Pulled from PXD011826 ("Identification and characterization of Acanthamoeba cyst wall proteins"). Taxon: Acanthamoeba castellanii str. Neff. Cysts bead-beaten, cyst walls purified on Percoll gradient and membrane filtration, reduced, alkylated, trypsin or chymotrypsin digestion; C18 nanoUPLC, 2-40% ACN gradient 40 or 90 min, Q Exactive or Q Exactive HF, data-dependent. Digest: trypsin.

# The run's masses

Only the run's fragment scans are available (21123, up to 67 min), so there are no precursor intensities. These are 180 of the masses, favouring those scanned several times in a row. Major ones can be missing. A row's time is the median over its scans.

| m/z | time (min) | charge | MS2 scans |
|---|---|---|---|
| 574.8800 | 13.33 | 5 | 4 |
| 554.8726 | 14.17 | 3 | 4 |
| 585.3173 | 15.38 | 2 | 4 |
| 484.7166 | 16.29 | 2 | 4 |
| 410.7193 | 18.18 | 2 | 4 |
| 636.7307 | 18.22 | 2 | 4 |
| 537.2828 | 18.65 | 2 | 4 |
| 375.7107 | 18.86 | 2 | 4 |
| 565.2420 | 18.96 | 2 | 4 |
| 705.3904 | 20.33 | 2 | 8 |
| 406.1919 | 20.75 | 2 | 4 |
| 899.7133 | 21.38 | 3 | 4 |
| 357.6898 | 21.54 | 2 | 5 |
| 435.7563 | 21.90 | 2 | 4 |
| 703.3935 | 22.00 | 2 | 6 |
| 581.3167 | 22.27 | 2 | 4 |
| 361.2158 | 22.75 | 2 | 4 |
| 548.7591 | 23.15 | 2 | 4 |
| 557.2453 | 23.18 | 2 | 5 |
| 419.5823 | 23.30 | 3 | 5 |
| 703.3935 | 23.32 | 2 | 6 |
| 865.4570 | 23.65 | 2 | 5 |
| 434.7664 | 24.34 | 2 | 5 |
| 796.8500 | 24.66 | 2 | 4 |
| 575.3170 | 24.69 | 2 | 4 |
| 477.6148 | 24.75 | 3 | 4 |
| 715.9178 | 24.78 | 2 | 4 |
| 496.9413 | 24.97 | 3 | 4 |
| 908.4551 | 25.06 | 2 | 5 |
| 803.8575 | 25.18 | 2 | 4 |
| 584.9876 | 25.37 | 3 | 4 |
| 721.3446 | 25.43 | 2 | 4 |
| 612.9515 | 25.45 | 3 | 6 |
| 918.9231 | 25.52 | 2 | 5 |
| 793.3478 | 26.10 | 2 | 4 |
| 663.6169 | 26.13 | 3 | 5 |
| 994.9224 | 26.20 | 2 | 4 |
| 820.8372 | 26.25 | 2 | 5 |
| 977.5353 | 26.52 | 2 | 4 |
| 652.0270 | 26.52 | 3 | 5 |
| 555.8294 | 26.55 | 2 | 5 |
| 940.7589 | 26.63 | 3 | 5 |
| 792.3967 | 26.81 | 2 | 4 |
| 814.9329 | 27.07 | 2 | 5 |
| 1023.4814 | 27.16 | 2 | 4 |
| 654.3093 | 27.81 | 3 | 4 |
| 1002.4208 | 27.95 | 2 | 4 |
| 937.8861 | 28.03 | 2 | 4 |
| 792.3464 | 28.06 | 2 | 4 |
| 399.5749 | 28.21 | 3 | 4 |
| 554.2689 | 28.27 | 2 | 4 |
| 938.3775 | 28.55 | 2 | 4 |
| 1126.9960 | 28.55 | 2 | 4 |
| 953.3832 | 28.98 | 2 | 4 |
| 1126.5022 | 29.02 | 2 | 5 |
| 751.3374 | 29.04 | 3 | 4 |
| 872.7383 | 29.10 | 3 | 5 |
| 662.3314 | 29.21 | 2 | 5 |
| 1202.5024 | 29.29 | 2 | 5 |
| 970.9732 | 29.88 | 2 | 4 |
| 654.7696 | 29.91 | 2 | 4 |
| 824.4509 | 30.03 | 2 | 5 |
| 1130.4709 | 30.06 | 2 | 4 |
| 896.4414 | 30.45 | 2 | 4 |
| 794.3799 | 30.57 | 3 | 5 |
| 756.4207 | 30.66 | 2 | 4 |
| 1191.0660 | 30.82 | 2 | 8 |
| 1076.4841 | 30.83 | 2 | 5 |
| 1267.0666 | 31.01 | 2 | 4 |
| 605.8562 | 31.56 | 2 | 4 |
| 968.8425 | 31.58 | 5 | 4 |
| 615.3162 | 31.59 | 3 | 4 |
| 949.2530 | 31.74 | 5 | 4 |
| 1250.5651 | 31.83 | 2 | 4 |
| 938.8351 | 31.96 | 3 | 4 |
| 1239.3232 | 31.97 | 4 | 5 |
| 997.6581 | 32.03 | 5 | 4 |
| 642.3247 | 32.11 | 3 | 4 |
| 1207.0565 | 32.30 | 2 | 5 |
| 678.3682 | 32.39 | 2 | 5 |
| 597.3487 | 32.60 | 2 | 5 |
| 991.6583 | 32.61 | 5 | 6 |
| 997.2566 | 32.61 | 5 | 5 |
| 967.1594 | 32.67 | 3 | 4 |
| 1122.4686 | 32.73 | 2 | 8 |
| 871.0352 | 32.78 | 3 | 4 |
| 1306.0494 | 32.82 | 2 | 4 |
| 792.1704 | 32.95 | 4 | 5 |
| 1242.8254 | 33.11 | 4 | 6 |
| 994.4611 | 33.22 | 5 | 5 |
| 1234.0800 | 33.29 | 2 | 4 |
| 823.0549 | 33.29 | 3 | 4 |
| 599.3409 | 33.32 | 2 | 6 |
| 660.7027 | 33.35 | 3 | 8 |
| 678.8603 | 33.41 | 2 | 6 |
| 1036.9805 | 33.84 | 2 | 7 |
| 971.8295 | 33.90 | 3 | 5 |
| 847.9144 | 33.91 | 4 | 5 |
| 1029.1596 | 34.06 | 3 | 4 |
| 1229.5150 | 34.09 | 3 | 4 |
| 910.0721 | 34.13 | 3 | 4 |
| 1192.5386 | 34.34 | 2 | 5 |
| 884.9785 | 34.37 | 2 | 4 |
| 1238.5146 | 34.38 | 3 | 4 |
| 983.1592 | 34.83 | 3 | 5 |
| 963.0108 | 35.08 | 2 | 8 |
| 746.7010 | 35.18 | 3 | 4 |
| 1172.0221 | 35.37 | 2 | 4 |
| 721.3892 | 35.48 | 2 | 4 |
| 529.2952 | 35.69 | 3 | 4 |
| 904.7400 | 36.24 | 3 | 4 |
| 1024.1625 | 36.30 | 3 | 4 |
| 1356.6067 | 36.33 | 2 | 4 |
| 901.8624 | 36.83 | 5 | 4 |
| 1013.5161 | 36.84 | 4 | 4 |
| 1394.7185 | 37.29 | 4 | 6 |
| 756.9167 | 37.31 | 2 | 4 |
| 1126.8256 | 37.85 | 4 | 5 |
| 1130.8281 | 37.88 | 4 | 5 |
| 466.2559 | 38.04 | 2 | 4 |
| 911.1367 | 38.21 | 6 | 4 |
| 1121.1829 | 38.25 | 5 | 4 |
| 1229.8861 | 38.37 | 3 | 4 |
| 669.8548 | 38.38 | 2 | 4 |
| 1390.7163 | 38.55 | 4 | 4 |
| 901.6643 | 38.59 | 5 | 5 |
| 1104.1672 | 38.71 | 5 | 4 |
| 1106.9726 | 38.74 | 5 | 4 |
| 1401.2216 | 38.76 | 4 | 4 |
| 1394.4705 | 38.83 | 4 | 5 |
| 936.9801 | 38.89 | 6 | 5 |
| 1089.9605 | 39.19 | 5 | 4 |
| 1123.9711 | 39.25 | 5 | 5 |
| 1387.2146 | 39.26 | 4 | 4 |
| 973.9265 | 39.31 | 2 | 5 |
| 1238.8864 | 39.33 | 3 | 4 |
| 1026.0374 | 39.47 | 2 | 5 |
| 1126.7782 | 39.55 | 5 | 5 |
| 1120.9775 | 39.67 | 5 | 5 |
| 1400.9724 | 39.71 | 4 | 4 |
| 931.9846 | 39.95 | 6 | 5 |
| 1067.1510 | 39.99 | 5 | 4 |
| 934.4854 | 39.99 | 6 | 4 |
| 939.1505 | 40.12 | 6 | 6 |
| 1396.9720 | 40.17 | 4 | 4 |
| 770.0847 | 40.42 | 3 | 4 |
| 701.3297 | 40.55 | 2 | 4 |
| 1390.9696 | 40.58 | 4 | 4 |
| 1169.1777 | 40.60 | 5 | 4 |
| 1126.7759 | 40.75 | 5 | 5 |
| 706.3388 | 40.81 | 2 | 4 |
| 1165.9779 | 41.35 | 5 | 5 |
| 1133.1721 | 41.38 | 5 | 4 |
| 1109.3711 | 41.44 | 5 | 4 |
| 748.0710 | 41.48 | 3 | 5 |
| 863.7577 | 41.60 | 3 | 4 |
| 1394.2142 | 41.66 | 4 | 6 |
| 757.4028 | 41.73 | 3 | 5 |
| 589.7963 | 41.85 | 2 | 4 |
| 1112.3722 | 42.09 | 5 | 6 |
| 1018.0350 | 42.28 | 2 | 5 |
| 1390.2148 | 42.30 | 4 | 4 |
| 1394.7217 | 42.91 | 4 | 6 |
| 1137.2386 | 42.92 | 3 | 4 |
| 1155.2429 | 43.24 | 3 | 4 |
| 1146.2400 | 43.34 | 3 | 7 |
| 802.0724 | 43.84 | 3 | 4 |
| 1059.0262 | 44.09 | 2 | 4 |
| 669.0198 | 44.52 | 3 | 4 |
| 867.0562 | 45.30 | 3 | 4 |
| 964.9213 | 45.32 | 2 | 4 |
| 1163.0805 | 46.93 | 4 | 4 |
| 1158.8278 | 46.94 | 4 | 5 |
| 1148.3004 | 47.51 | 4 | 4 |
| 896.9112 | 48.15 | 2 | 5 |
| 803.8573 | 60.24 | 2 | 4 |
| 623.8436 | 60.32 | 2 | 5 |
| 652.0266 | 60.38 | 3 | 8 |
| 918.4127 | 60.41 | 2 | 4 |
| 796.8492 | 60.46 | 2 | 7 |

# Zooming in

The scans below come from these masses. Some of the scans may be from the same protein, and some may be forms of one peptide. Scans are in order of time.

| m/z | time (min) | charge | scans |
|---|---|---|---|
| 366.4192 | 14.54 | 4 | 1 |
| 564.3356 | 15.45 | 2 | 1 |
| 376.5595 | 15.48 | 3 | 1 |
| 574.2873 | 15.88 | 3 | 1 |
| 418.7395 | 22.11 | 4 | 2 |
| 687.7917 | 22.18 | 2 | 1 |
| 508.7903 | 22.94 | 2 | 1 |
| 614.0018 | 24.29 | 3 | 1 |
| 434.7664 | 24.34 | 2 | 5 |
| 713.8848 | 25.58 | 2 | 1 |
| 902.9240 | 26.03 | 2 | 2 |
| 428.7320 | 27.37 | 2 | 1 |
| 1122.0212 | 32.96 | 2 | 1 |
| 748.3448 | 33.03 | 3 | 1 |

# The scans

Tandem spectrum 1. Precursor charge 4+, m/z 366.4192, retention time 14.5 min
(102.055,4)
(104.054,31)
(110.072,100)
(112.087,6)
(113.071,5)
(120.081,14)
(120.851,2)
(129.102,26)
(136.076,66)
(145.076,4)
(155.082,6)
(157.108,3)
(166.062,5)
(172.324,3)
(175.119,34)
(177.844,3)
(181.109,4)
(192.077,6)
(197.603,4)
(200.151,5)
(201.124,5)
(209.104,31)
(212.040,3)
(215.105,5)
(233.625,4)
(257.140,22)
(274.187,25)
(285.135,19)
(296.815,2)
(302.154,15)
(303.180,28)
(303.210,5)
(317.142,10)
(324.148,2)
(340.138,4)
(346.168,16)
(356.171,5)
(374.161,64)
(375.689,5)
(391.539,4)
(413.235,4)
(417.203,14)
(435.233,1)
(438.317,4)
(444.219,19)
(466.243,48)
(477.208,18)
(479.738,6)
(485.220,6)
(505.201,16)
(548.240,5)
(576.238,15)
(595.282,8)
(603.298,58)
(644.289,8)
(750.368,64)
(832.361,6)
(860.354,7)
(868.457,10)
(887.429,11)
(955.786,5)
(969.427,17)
Ranked matches:
#1 RC[Carbamidomethyl]GMAHFHYQR 99%
Ions assigned: 110.072 (Imm-H) | 136.076 (Imm-Y) | 750.368 (y5) | 374.161 (b3) | 603.298 (y4) | 466.243 (y3) | 175.119 (y1) | 104.054 (Imm-M) | 209.104 (AH internal) | 303.180 (y2) | 257.140 (HF-CO internal) | 285.135 (HF internal) | 444.219 (y6^2+) | 477.208 (a4) | 505.201 (b4) | 346.168 (a3) | 576.238 (b5) | 302.154 (y4^2+) | 120.081 (Imm-F) | 887.429 (y6) | 317.142 (b2) | 860.354 (b7) | 479.738 (y7^2+) | 112.087 (Imm-R-NH3) | 356.171 (AHF internal) | 375.689 (y5^2+) | 548.240 (a5) | 233.625 (y3^2+) | 181.109 (AH-CO internal) | 157.108 (y1-H2O)

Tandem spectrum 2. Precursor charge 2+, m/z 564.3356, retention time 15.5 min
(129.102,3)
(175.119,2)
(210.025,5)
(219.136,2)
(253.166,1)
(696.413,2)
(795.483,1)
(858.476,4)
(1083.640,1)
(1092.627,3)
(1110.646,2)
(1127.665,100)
Ranked matches:
#1 LRGAQAVVTGR 90%
Ions assigned: 1127.665 (p) | 858.476 (y9) | 175.119 (y1) | 696.413 (b7) | 253.166 (b2-NH3) | 795.483 (b8)

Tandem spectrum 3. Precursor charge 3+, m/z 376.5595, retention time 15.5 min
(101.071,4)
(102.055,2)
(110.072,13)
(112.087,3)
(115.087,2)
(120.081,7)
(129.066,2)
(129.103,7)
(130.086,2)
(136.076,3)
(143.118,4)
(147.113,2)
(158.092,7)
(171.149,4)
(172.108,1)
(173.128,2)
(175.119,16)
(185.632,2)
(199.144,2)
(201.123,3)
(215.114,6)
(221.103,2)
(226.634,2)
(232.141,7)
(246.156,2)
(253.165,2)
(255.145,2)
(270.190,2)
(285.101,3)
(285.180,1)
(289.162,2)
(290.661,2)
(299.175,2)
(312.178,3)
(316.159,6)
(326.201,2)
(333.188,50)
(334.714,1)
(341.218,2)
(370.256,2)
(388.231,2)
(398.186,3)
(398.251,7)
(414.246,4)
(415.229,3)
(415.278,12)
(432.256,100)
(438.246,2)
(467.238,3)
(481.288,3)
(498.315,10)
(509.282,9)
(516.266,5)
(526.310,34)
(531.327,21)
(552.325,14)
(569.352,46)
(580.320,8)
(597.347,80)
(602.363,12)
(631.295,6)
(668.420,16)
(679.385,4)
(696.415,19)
Ranked matches:
#1 LRGAQAVVTGR 99%
Ions assigned: 432.256 (y4) | 597.347 (b6) | 333.188 (y3) | 569.352 (a6) | 526.310 (b5) | 531.327 (y5) | 696.415 (b7) | 668.420 (a7) | 175.119 (y1) | 602.363 (y6) | 498.315 (a5) | 509.282 (b5-NH3) | 580.320 (b6-NH3) | 232.141 (y2) | 158.092 (y1-NH3) | 398.251 (b4) | 316.159 (y3-NH3) | 215.114 (y2-NH3) | 101.071 (Imm-Q) | 171.149 (VV-CO internal) | 679.385 (b7-NH3) | 414.246 (y4-H2O) | 415.229 (y4-NH3) | 112.087 (Imm-R-NH3) | 201.123 (VT internal) | 290.661 (b6-NH3^2+) | 129.066 (GA internal) | 253.165 (b2-NH3) | 173.128 (VT-CO internal) | 299.175 (b6^2+) | 370.256 (a4) | 255.145 (b5-NH3^2+) | 199.144 (VV internal) | 270.190 (b2)

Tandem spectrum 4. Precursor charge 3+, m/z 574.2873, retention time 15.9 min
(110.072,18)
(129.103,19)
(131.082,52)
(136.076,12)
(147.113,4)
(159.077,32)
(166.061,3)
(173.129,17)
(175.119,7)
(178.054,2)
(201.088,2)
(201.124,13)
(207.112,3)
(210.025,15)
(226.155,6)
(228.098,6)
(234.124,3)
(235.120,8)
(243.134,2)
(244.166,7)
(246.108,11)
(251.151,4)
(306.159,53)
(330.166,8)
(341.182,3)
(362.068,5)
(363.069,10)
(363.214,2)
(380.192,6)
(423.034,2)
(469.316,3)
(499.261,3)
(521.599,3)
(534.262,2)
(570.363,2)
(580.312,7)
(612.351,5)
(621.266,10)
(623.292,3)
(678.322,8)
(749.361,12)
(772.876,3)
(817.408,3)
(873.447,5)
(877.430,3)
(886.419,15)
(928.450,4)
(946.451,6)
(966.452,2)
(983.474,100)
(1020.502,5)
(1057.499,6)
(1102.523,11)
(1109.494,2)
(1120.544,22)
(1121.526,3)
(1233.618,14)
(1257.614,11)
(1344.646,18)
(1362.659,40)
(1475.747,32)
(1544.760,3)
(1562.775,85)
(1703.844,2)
Ranked matches:
#1 SASLEIHPHKAEDMR 99%
Ions assigned: 983.474 (y8) | 1562.775 (y13) | 306.159 (y2) | 131.082 (a2) | 1362.659 (y11) | 1475.747 (y12) | 159.077 (b2) | 110.072 (Imm-H) | 1344.646 (y11-H2O) | 173.129 (SL-CO internal) | 886.419 (y7) | 1233.618 (y10) | 201.124 (SL internal) | 749.361 (y6) | 246.108 (b3) | 1102.523 (y9-H2O) | 621.266 (y5) | 330.166 (SLE internal) | 235.120 (HP internal) | 678.322 (PHKAED internal) | 175.119 (y1) | 380.192 (EIH internal) | 228.098 (b3-H2O) | 251.151 (IH internal) | 521.599 (y13^3+) | 341.182 (b4-H2O) | 817.408 (y14^2+) | 1544.760 (y13-H2O) | 243.134 (LE internal) | 363.214 (PHK internal) | 966.452 (y8-NH3) | 201.088 (AE internal)

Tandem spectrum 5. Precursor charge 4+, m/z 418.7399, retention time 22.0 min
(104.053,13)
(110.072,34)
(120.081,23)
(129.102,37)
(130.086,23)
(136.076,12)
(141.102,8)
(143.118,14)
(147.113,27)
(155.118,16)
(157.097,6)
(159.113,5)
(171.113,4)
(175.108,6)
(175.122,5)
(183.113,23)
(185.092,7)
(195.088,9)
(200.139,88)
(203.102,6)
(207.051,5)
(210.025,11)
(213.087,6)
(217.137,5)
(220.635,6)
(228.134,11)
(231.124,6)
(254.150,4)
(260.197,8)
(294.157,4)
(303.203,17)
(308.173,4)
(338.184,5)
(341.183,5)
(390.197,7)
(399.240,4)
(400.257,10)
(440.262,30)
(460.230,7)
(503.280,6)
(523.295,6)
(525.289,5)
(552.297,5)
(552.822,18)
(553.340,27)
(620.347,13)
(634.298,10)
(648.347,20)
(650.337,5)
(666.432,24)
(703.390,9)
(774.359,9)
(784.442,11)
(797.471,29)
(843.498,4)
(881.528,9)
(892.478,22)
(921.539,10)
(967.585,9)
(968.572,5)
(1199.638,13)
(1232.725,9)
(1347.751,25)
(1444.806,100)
Ranked matches:
#1 NLPDKHGLMLIHGVK 99%
Ions assigned: 1444.806 (y13) | 200.139 (a2) | 129.102 (y1-H2O) | 110.072 (Imm-H) | 440.262 (y4) | 797.471 (y7) | 553.340 (y5) | 147.113 (y1) | 1347.751 (y12) | 666.432 (y6) | 130.086 (y1-NH3) | 648.347 (PDKHGL internal) | 552.822 (y10^2+) | 303.203 (y3) | 143.118 (GL-CO internal) | 104.053 (Imm-M) | 228.134 (b2) | 967.585 (y9) | 195.088 (HG internal) | 1232.725 (y11) | 185.092 (PD-CO internal) | 213.087 (PD internal) | 220.635 (y4^2+) | 157.097 (GV internal) | 341.183 (PDK internal) | 294.157 (HGV internal) | 399.240 (y7^2+) | 171.113 (GL internal) | 308.173 (HGL internal)

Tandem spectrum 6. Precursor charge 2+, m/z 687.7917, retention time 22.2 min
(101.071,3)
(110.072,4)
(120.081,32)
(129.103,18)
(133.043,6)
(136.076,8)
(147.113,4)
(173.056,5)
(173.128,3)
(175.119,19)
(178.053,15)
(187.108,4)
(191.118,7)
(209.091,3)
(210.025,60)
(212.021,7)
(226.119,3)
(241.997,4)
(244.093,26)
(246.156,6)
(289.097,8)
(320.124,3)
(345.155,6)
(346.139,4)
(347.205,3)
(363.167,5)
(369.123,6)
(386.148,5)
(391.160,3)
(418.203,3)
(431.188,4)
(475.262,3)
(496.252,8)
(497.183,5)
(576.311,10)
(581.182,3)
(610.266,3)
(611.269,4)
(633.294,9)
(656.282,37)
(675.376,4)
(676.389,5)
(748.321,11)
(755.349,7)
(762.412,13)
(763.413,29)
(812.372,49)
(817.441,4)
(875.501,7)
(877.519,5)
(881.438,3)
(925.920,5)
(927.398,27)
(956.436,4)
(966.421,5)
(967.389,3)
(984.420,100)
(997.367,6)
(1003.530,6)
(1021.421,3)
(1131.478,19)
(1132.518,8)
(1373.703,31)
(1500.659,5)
Ranked matches:
#1 GDAFGDGVC[Carbamidomethyl]SYAR 99%
Ions assigned: 984.420 (y9) | 812.372 (y7) | 656.282 (y5) | 120.081 (Imm-F) | 927.398 (y8) | 244.093 (b3) | 175.119 (y1) | 1131.478 (y10) | 496.252 (y4) | 136.076 (Imm-Y) | 755.349 (y6) | 246.156 (y2) | 133.043 (Imm-C(cam)) | 173.056 (b2) | 363.167 (a4) | 320.124 (FGD internal) | 391.160 (b4) | 967.389 (y9-NH3)

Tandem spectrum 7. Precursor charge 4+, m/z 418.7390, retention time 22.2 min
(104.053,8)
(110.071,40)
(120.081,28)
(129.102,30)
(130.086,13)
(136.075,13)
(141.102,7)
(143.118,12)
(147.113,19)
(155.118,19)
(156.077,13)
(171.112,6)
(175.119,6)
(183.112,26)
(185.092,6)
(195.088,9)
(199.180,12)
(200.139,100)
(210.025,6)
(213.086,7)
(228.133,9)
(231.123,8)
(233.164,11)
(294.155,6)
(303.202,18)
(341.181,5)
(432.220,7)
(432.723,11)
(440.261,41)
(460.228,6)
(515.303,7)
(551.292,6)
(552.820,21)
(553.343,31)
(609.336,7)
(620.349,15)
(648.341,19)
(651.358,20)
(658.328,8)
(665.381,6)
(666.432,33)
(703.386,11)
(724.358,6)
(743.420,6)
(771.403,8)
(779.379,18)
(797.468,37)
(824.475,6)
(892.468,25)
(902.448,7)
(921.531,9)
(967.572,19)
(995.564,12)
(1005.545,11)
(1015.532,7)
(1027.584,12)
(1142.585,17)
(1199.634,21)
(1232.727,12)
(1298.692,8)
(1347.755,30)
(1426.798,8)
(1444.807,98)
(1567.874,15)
Same precursor as scan 5 and at about the same time. The peaks in common include scan 5's y5, y6, y7, y9, y10^2+, y11, y12 and y13.
Ranked matches:
#1 NLPDKHGLMLIHGVK 99%
Ions assigned: 200.139 (a2) | 1444.807 (y13) | 440.261 (y4) | 110.071 (Imm-H) | 797.468 (y7) | 666.432 (y6) | 553.343 (y5) | 1347.755 (y12) | 129.102 (y1-H2O) | 552.820 (y10^2+) | 967.572 (y9) | 147.113 (y1) | 648.341 (PDKHGL internal) | 303.202 (y3) | 130.086 (y1-NH3) | 1232.727 (y11) | 143.118 (GL-CO internal) | 195.088 (HG internal) | 228.133 (b2) | 104.053 (Imm-M) | 1426.798 (y13-H2O) | 213.086 (PD internal) | 185.092 (PD-CO internal) | 294.155 (HGV internal) | 171.112 (GL internal) | 665.381 (y12-H2O^2+) | 341.181 (PDK internal)

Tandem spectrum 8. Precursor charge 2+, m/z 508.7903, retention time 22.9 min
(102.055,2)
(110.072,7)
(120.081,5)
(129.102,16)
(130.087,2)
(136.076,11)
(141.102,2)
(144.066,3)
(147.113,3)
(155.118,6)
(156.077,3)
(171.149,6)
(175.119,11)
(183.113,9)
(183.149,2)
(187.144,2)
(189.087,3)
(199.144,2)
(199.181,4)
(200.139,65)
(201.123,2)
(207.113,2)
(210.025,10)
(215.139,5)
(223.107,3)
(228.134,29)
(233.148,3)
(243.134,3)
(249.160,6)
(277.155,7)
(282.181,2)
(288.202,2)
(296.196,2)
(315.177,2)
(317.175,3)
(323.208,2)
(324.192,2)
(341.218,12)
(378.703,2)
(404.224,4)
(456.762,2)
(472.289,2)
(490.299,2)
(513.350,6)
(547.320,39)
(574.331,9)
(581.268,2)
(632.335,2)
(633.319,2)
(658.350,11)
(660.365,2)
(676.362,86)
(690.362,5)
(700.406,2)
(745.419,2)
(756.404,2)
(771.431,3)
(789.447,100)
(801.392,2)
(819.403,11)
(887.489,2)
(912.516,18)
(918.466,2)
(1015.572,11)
Ranked matches:
#1 GLGLELSATR 60%
Ions assigned: 789.447 (y7) | 676.362 (y6) | 200.139 (a3) | 547.320 (y5) | 228.134 (b3) | 341.218 (b4) | 658.350 (y6-H2O) | 175.119 (y1) | 183.113 (LS-H2O internal) | 215.139 (LE-CO internal) | 771.431 (y7-H2O) | 243.134 (LE internal) | 102.055 (Imm-E) | 323.208 (b4-H2O) | 201.123 (LS internal)

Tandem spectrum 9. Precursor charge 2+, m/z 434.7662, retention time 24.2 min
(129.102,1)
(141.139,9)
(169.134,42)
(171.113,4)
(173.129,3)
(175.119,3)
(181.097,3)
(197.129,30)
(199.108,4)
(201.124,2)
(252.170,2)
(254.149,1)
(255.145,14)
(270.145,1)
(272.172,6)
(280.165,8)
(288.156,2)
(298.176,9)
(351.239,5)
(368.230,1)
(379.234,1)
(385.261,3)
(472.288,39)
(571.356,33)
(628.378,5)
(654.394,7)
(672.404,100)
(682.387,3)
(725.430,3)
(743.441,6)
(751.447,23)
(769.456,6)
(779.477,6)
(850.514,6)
Ranked matches:
#1 [Acetyl]-QLLSLPR 98%
Ions assigned: 472.288 (y4) | 255.145 (y2-NH3) | 272.172 (y2) | 385.261 (y3) | 175.119 (y1) | 379.234 (b3-H2O) | 368.230 (y3-NH3)

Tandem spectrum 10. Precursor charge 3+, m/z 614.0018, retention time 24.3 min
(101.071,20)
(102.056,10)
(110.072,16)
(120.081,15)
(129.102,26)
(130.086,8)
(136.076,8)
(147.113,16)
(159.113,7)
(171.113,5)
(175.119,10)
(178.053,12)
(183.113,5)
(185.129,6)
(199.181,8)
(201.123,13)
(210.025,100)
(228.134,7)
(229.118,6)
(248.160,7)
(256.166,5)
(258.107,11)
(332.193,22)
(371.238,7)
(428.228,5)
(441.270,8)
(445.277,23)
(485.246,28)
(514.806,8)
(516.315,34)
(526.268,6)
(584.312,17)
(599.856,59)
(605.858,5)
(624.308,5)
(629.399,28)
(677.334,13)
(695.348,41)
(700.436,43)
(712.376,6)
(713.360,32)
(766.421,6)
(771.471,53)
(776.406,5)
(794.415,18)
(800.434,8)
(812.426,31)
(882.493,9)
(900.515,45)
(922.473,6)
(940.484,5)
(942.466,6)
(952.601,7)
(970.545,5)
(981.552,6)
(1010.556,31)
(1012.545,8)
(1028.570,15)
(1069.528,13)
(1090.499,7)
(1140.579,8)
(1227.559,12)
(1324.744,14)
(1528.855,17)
Ranked matches:
#1 EVGKGGGGAVQEAALALGQK 99%
Ions assigned: 771.471 (y8) | 900.515 (y9) | 700.436 (y7) | 695.348 (b9-H2O) | 516.315 (y5) | 713.360 (b9) | 812.426 (b10) | 1010.556 (y10-H2O) | 629.399 (y6) | 129.102 (y1-H2O) | 445.277 (y4) | 332.193 (y3) | 101.071 (Imm-Q) | 794.415 (b10-H2O) | 147.113 (y1) | 1028.570 (y10) | 201.123 (a2) | 1069.528 (b12) | 258.107 (QE internal) | 102.056 (a1) | 130.086 (y1-NH3) | 228.134 (VQ internal) | 922.473 (b11-H2O) | 526.268 (b12-H2O^2+) | 229.118 (b2) | 185.129 (AL internal) | 940.484 (b11) | 624.308 (b8-H2O) | 171.113 (AV internal) | 256.166 (AAL internal)

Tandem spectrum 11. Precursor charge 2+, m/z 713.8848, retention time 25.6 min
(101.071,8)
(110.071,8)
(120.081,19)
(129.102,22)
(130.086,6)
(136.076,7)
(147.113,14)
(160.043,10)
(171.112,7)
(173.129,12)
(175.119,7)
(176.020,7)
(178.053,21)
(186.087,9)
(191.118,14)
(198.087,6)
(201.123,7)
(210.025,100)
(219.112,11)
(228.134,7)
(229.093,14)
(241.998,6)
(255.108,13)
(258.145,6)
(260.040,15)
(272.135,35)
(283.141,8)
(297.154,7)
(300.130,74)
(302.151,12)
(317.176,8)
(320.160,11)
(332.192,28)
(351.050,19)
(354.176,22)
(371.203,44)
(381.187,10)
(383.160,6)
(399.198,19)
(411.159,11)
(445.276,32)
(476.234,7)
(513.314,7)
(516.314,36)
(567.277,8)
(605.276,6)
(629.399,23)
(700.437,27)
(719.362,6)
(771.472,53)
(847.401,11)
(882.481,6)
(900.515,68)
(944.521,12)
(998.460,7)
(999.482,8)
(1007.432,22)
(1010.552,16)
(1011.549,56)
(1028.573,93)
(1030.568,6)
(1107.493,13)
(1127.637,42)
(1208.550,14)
Against scan 10, the neutral mass is about 413.23 Da lighter. Shared peaks include that scan's y3, y4, y5, y6, y7, y8, y9 and y10. Moved by the same mass: scan 10's b9 to 300.130 (b5 here), b10 to 399.198 (b6 here).
Ranked matches:
#1 GGGGAVQEAALALGQK 99%
Ions assigned: 1028.573 (y10) | 300.130 (b5) | 900.515 (y9) | 1011.549 (y10-NH3) | 771.472 (y8) | 371.203 (a6) | 1127.637 (y11) | 516.314 (y5) | 272.135 (a5) | 445.276 (y4) | 332.192 (y3) | 700.437 (y7) | 629.399 (y6) | 129.102 (y1-H2O) | 399.198 (b6) | 229.093 (b4) | 147.113 (y1) | 381.187 (b6-H2O) | 186.087 (GQ internal) | 101.071 (Imm-Q) | 228.134 (VQ internal) | 171.112 (AV internal) | 130.086 (y1-NH3) | 258.145 (y2-NH3)

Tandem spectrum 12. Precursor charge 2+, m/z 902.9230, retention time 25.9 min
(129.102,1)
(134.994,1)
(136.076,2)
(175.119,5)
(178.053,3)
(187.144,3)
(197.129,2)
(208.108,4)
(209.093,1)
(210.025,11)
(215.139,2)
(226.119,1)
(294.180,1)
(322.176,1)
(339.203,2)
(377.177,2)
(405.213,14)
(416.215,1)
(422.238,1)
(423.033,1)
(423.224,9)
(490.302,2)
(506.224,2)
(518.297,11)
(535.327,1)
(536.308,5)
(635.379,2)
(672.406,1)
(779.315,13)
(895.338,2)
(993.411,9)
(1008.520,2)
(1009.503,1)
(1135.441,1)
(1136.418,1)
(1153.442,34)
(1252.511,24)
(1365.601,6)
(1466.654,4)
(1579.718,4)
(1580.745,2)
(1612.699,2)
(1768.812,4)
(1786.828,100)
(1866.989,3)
Ranked matches:
#1 QPLTLVC[Carbamidomethyl]VDGSEESDR 99%
Ions assigned: 1153.442 (y10) | 1252.511 (y11) | 779.315 (y7) | 423.224 (b4-NH3) | 993.411 (y9) | 1365.601 (y12) | 175.119 (y1) | 536.308 (b5-NH3) | 1466.654 (y13) | 208.108 (b2-H2O) | 1579.718 (y14) | 187.144 (LT-CO internal) | 1008.520 (b9-H2O) | 215.139 (LT internal) | 1612.699 (b15-H2O) | 635.379 (b6-NH3) | 339.203 (b3) | 197.129 (LT-H2O internal) | 377.177 (y3) | 506.224 (y4) | 1136.418 (y10-NH3) | 422.238 (b4-H2O) | 1009.503 (b9-NH3) | 209.093 (b2-NH3) | 535.327 (b5-H2O) | 322.176 (b3-NH3) | 226.119 (b2) | 1135.441 (y10-H2O)

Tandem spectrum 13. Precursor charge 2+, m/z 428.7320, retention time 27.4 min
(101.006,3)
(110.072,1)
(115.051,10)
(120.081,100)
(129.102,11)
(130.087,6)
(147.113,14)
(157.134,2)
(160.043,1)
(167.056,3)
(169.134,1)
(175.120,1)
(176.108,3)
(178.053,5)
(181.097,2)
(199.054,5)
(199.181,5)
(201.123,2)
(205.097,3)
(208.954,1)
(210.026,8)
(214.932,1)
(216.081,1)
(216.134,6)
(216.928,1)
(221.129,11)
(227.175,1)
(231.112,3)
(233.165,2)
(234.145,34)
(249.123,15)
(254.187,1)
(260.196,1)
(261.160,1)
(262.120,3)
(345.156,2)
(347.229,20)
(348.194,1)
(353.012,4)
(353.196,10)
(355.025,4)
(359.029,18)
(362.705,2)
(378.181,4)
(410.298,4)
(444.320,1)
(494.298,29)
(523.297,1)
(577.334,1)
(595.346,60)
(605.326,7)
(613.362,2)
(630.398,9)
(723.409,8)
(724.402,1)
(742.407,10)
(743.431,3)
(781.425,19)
Ranked matches:
#1 GGFTFLSK 99%
Ions assigned: 120.081 (Imm-F) | 595.346 (y5) | 234.145 (y2) | 494.298 (y4) | 347.229 (y3) | 781.425 (y7-H2O) | 249.123 (FT internal) | 147.113 (y1) | 129.102 (y1-H2O) | 221.129 (FT-CO internal) | 115.051 (b2) | 742.407 (y6) | 216.134 (y2-H2O) | 130.087 (y1-NH3) | 205.097 (GF internal) | 262.120 (b3) | 231.112 (FT-H2O internal) | 201.123 (LS internal) | 362.705 (y6-H2O^2+) | 233.165 (FL-CO internal) | 345.156 (b4-H2O) | 724.402 (y6-H2O) | 348.194 (FLS internal) | 261.160 (FL internal) | 577.334 (y5-H2O)

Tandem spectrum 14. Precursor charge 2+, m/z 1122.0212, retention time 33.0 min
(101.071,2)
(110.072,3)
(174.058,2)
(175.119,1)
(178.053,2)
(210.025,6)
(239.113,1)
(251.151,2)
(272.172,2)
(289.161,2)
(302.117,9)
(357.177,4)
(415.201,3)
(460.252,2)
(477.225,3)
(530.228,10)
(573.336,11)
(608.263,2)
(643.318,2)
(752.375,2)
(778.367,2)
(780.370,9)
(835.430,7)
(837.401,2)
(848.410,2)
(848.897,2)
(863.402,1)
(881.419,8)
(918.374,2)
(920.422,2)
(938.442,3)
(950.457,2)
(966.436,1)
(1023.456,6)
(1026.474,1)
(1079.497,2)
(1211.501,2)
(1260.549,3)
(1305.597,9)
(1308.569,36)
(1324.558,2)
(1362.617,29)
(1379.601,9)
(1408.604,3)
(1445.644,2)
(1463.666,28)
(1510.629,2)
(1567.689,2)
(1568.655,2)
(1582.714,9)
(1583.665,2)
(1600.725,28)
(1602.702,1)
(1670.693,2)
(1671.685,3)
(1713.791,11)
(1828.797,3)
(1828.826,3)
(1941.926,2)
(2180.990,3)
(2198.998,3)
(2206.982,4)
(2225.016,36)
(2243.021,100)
Ranked matches:
#1 [Acetyl]-MQLDLHTGPEEDFDITSPR 99%
Ions assigned: 2243.021 (p) | 1362.617 (y12) | 1600.725 (y14) | 1463.666 (y13) | 573.336 (y5) | 530.228 (b4) | 302.117 (b2) | 1305.597 (y11) | 1582.714 (y14-H2O) | 780.370 (b6) | 881.419 (b7) | 835.430 (y7) | 357.177 (QLD internal) | 1671.685 (b14 iso1) | 110.072 (Imm-H) | 415.201 (b3) | 1408.604 (b12) | 938.442 (b8) | 1828.826 (y16) | 174.058 (b1) | 1941.926 (y17) | 950.457 (y8) | 920.422 (b8-H2O) | 460.252 (y4) | 752.375 (a6) | 1670.693 (b14) | 272.172 (y2) | 643.318 (b5) | 848.410 (y15-H2O^2+) | 251.151 (LH internal) | 1445.644 (y13-H2O) | 101.071 (Imm-Q) | 1079.497 (y9) | 848.897 (y15-NH3^2+) | 863.402 (b7-H2O) | 239.113 (HT internal) | 175.119 (y1)

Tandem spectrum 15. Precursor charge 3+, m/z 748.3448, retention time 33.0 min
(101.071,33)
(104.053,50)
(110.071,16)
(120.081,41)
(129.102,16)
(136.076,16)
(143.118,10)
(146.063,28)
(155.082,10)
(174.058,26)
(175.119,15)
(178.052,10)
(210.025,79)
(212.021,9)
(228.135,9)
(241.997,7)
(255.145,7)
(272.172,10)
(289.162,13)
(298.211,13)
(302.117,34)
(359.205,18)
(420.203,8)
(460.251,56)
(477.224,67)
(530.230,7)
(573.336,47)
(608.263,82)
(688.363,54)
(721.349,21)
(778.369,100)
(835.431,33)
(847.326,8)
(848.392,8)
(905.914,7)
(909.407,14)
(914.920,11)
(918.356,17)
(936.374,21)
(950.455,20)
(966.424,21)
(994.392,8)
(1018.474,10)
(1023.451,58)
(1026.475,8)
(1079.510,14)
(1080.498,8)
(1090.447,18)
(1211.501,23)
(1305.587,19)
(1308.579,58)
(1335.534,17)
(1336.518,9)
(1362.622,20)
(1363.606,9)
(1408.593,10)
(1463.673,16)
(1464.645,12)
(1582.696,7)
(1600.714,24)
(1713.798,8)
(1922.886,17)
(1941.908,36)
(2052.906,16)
Same neutral mass as scan 14, in a different charge state and at about the same time. Recurring here: that scan's y7, y8, y9, y11, y12, y13, y14 and y17.
Ranked matches:
#1 [Acetyl]-MQLDLHTGPEEDFDITSPR 99%
Ions assigned: 460.251 (y4) | 688.363 (y6) | 104.053 (Imm-M) | 573.336 (y5) | 120.081 (Imm-F) | 1941.908 (y17) | 302.117 (b2) | 835.431 (y7) | 101.071 (Imm-Q) | 146.063 (a1) | 174.058 (b1) | 1600.714 (y14) | 1362.622 (y12) | 950.455 (y8) | 1305.587 (y11) | 359.205 (y3) | 1463.673 (y13) | 110.071 (Imm-H) | 175.119 (y1) | 1079.510 (y9) | 914.920 (y16^2+) | 1408.593 (b12) | 155.082 (GP internal) | 1018.474 (b9-NH3) | 272.172 (y2) | 1026.475 (y18-H2O^2+) | 1713.798 (y15) | 848.392 (y15-H2O^2+) | 1582.696 (y14-H2O) | 905.914 (y16-H2O^2+) | 255.145 (y2-NH3) | 530.230 (b4)

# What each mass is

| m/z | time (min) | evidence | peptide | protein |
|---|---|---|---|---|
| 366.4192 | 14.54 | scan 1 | RC[Carbamidomethyl]GMAHFHYQR | Universal stress domain containing protein (L8GK21) |
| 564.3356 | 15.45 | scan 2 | LRGAQAVVTGR | Universal stress domain containing protein (L8GK21) |
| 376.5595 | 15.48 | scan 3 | LRGAQAVVTGR | Universal stress domain containing protein (L8GK21) |
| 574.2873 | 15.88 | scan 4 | SASLEIHPHKAEDMR | Universal stress domain containing protein (L8GK21) |
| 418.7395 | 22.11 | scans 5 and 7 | NLPDKHGLMLIHGVK | Universal stress domain containing protein (L8GK21) |
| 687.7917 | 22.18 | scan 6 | GDAFGDGVC[Carbamidomethyl]SYAR | Universal stress domain containing protein (L8GK21) |
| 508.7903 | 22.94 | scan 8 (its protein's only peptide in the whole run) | GLGLELSATR (uncertain) | HEAT repeat domain containing protein (L8HHN5), if the peptide is right (rests on one peptide) |
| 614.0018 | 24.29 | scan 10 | EVGKGGGGAVQEAALALGQK | Uncharacterized protein (L8GFP7) |
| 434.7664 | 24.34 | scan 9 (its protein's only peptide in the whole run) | [Acetyl]-QLLSLPR | F-box domain containing protein (L8GMM3) (rests on one peptide) |
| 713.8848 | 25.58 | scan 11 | GGGGAVQEAALALGQK | Uncharacterized protein (L8GFP7) |
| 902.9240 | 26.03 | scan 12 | QPLTLVC[Carbamidomethyl]VDGSEESDR | Universal stress domain containing protein (L8GK21) |
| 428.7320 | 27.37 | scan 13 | GGFTFLSK | Uncharacterized protein (L8GFP7) |
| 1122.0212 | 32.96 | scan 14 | [Acetyl]-MQLDLHTGPEEDFDITSPR | Universal stress domain containing protein (L8GK21) |
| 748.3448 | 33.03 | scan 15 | [Acetyl]-MQLDLHTGPEEDFDITSPR | Universal stress domain containing protein (L8GK21) |

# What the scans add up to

- Scans 1, 2, 3, 4, 5, 6, 7, 12, 14 and 15: 7 peptides of Universal stress domain containing protein (ACA1_244800, L8GK21). These scans cover residues 1-35, 43-57, 61-75 and 94-128 of its 166 residues.
- Scans 10, 11 and 13: 3 peptides of Uncharacterized protein (ACA1_257020, L8GFP7). These scans cover residues 99-118 and 267-274 of its 353 residues.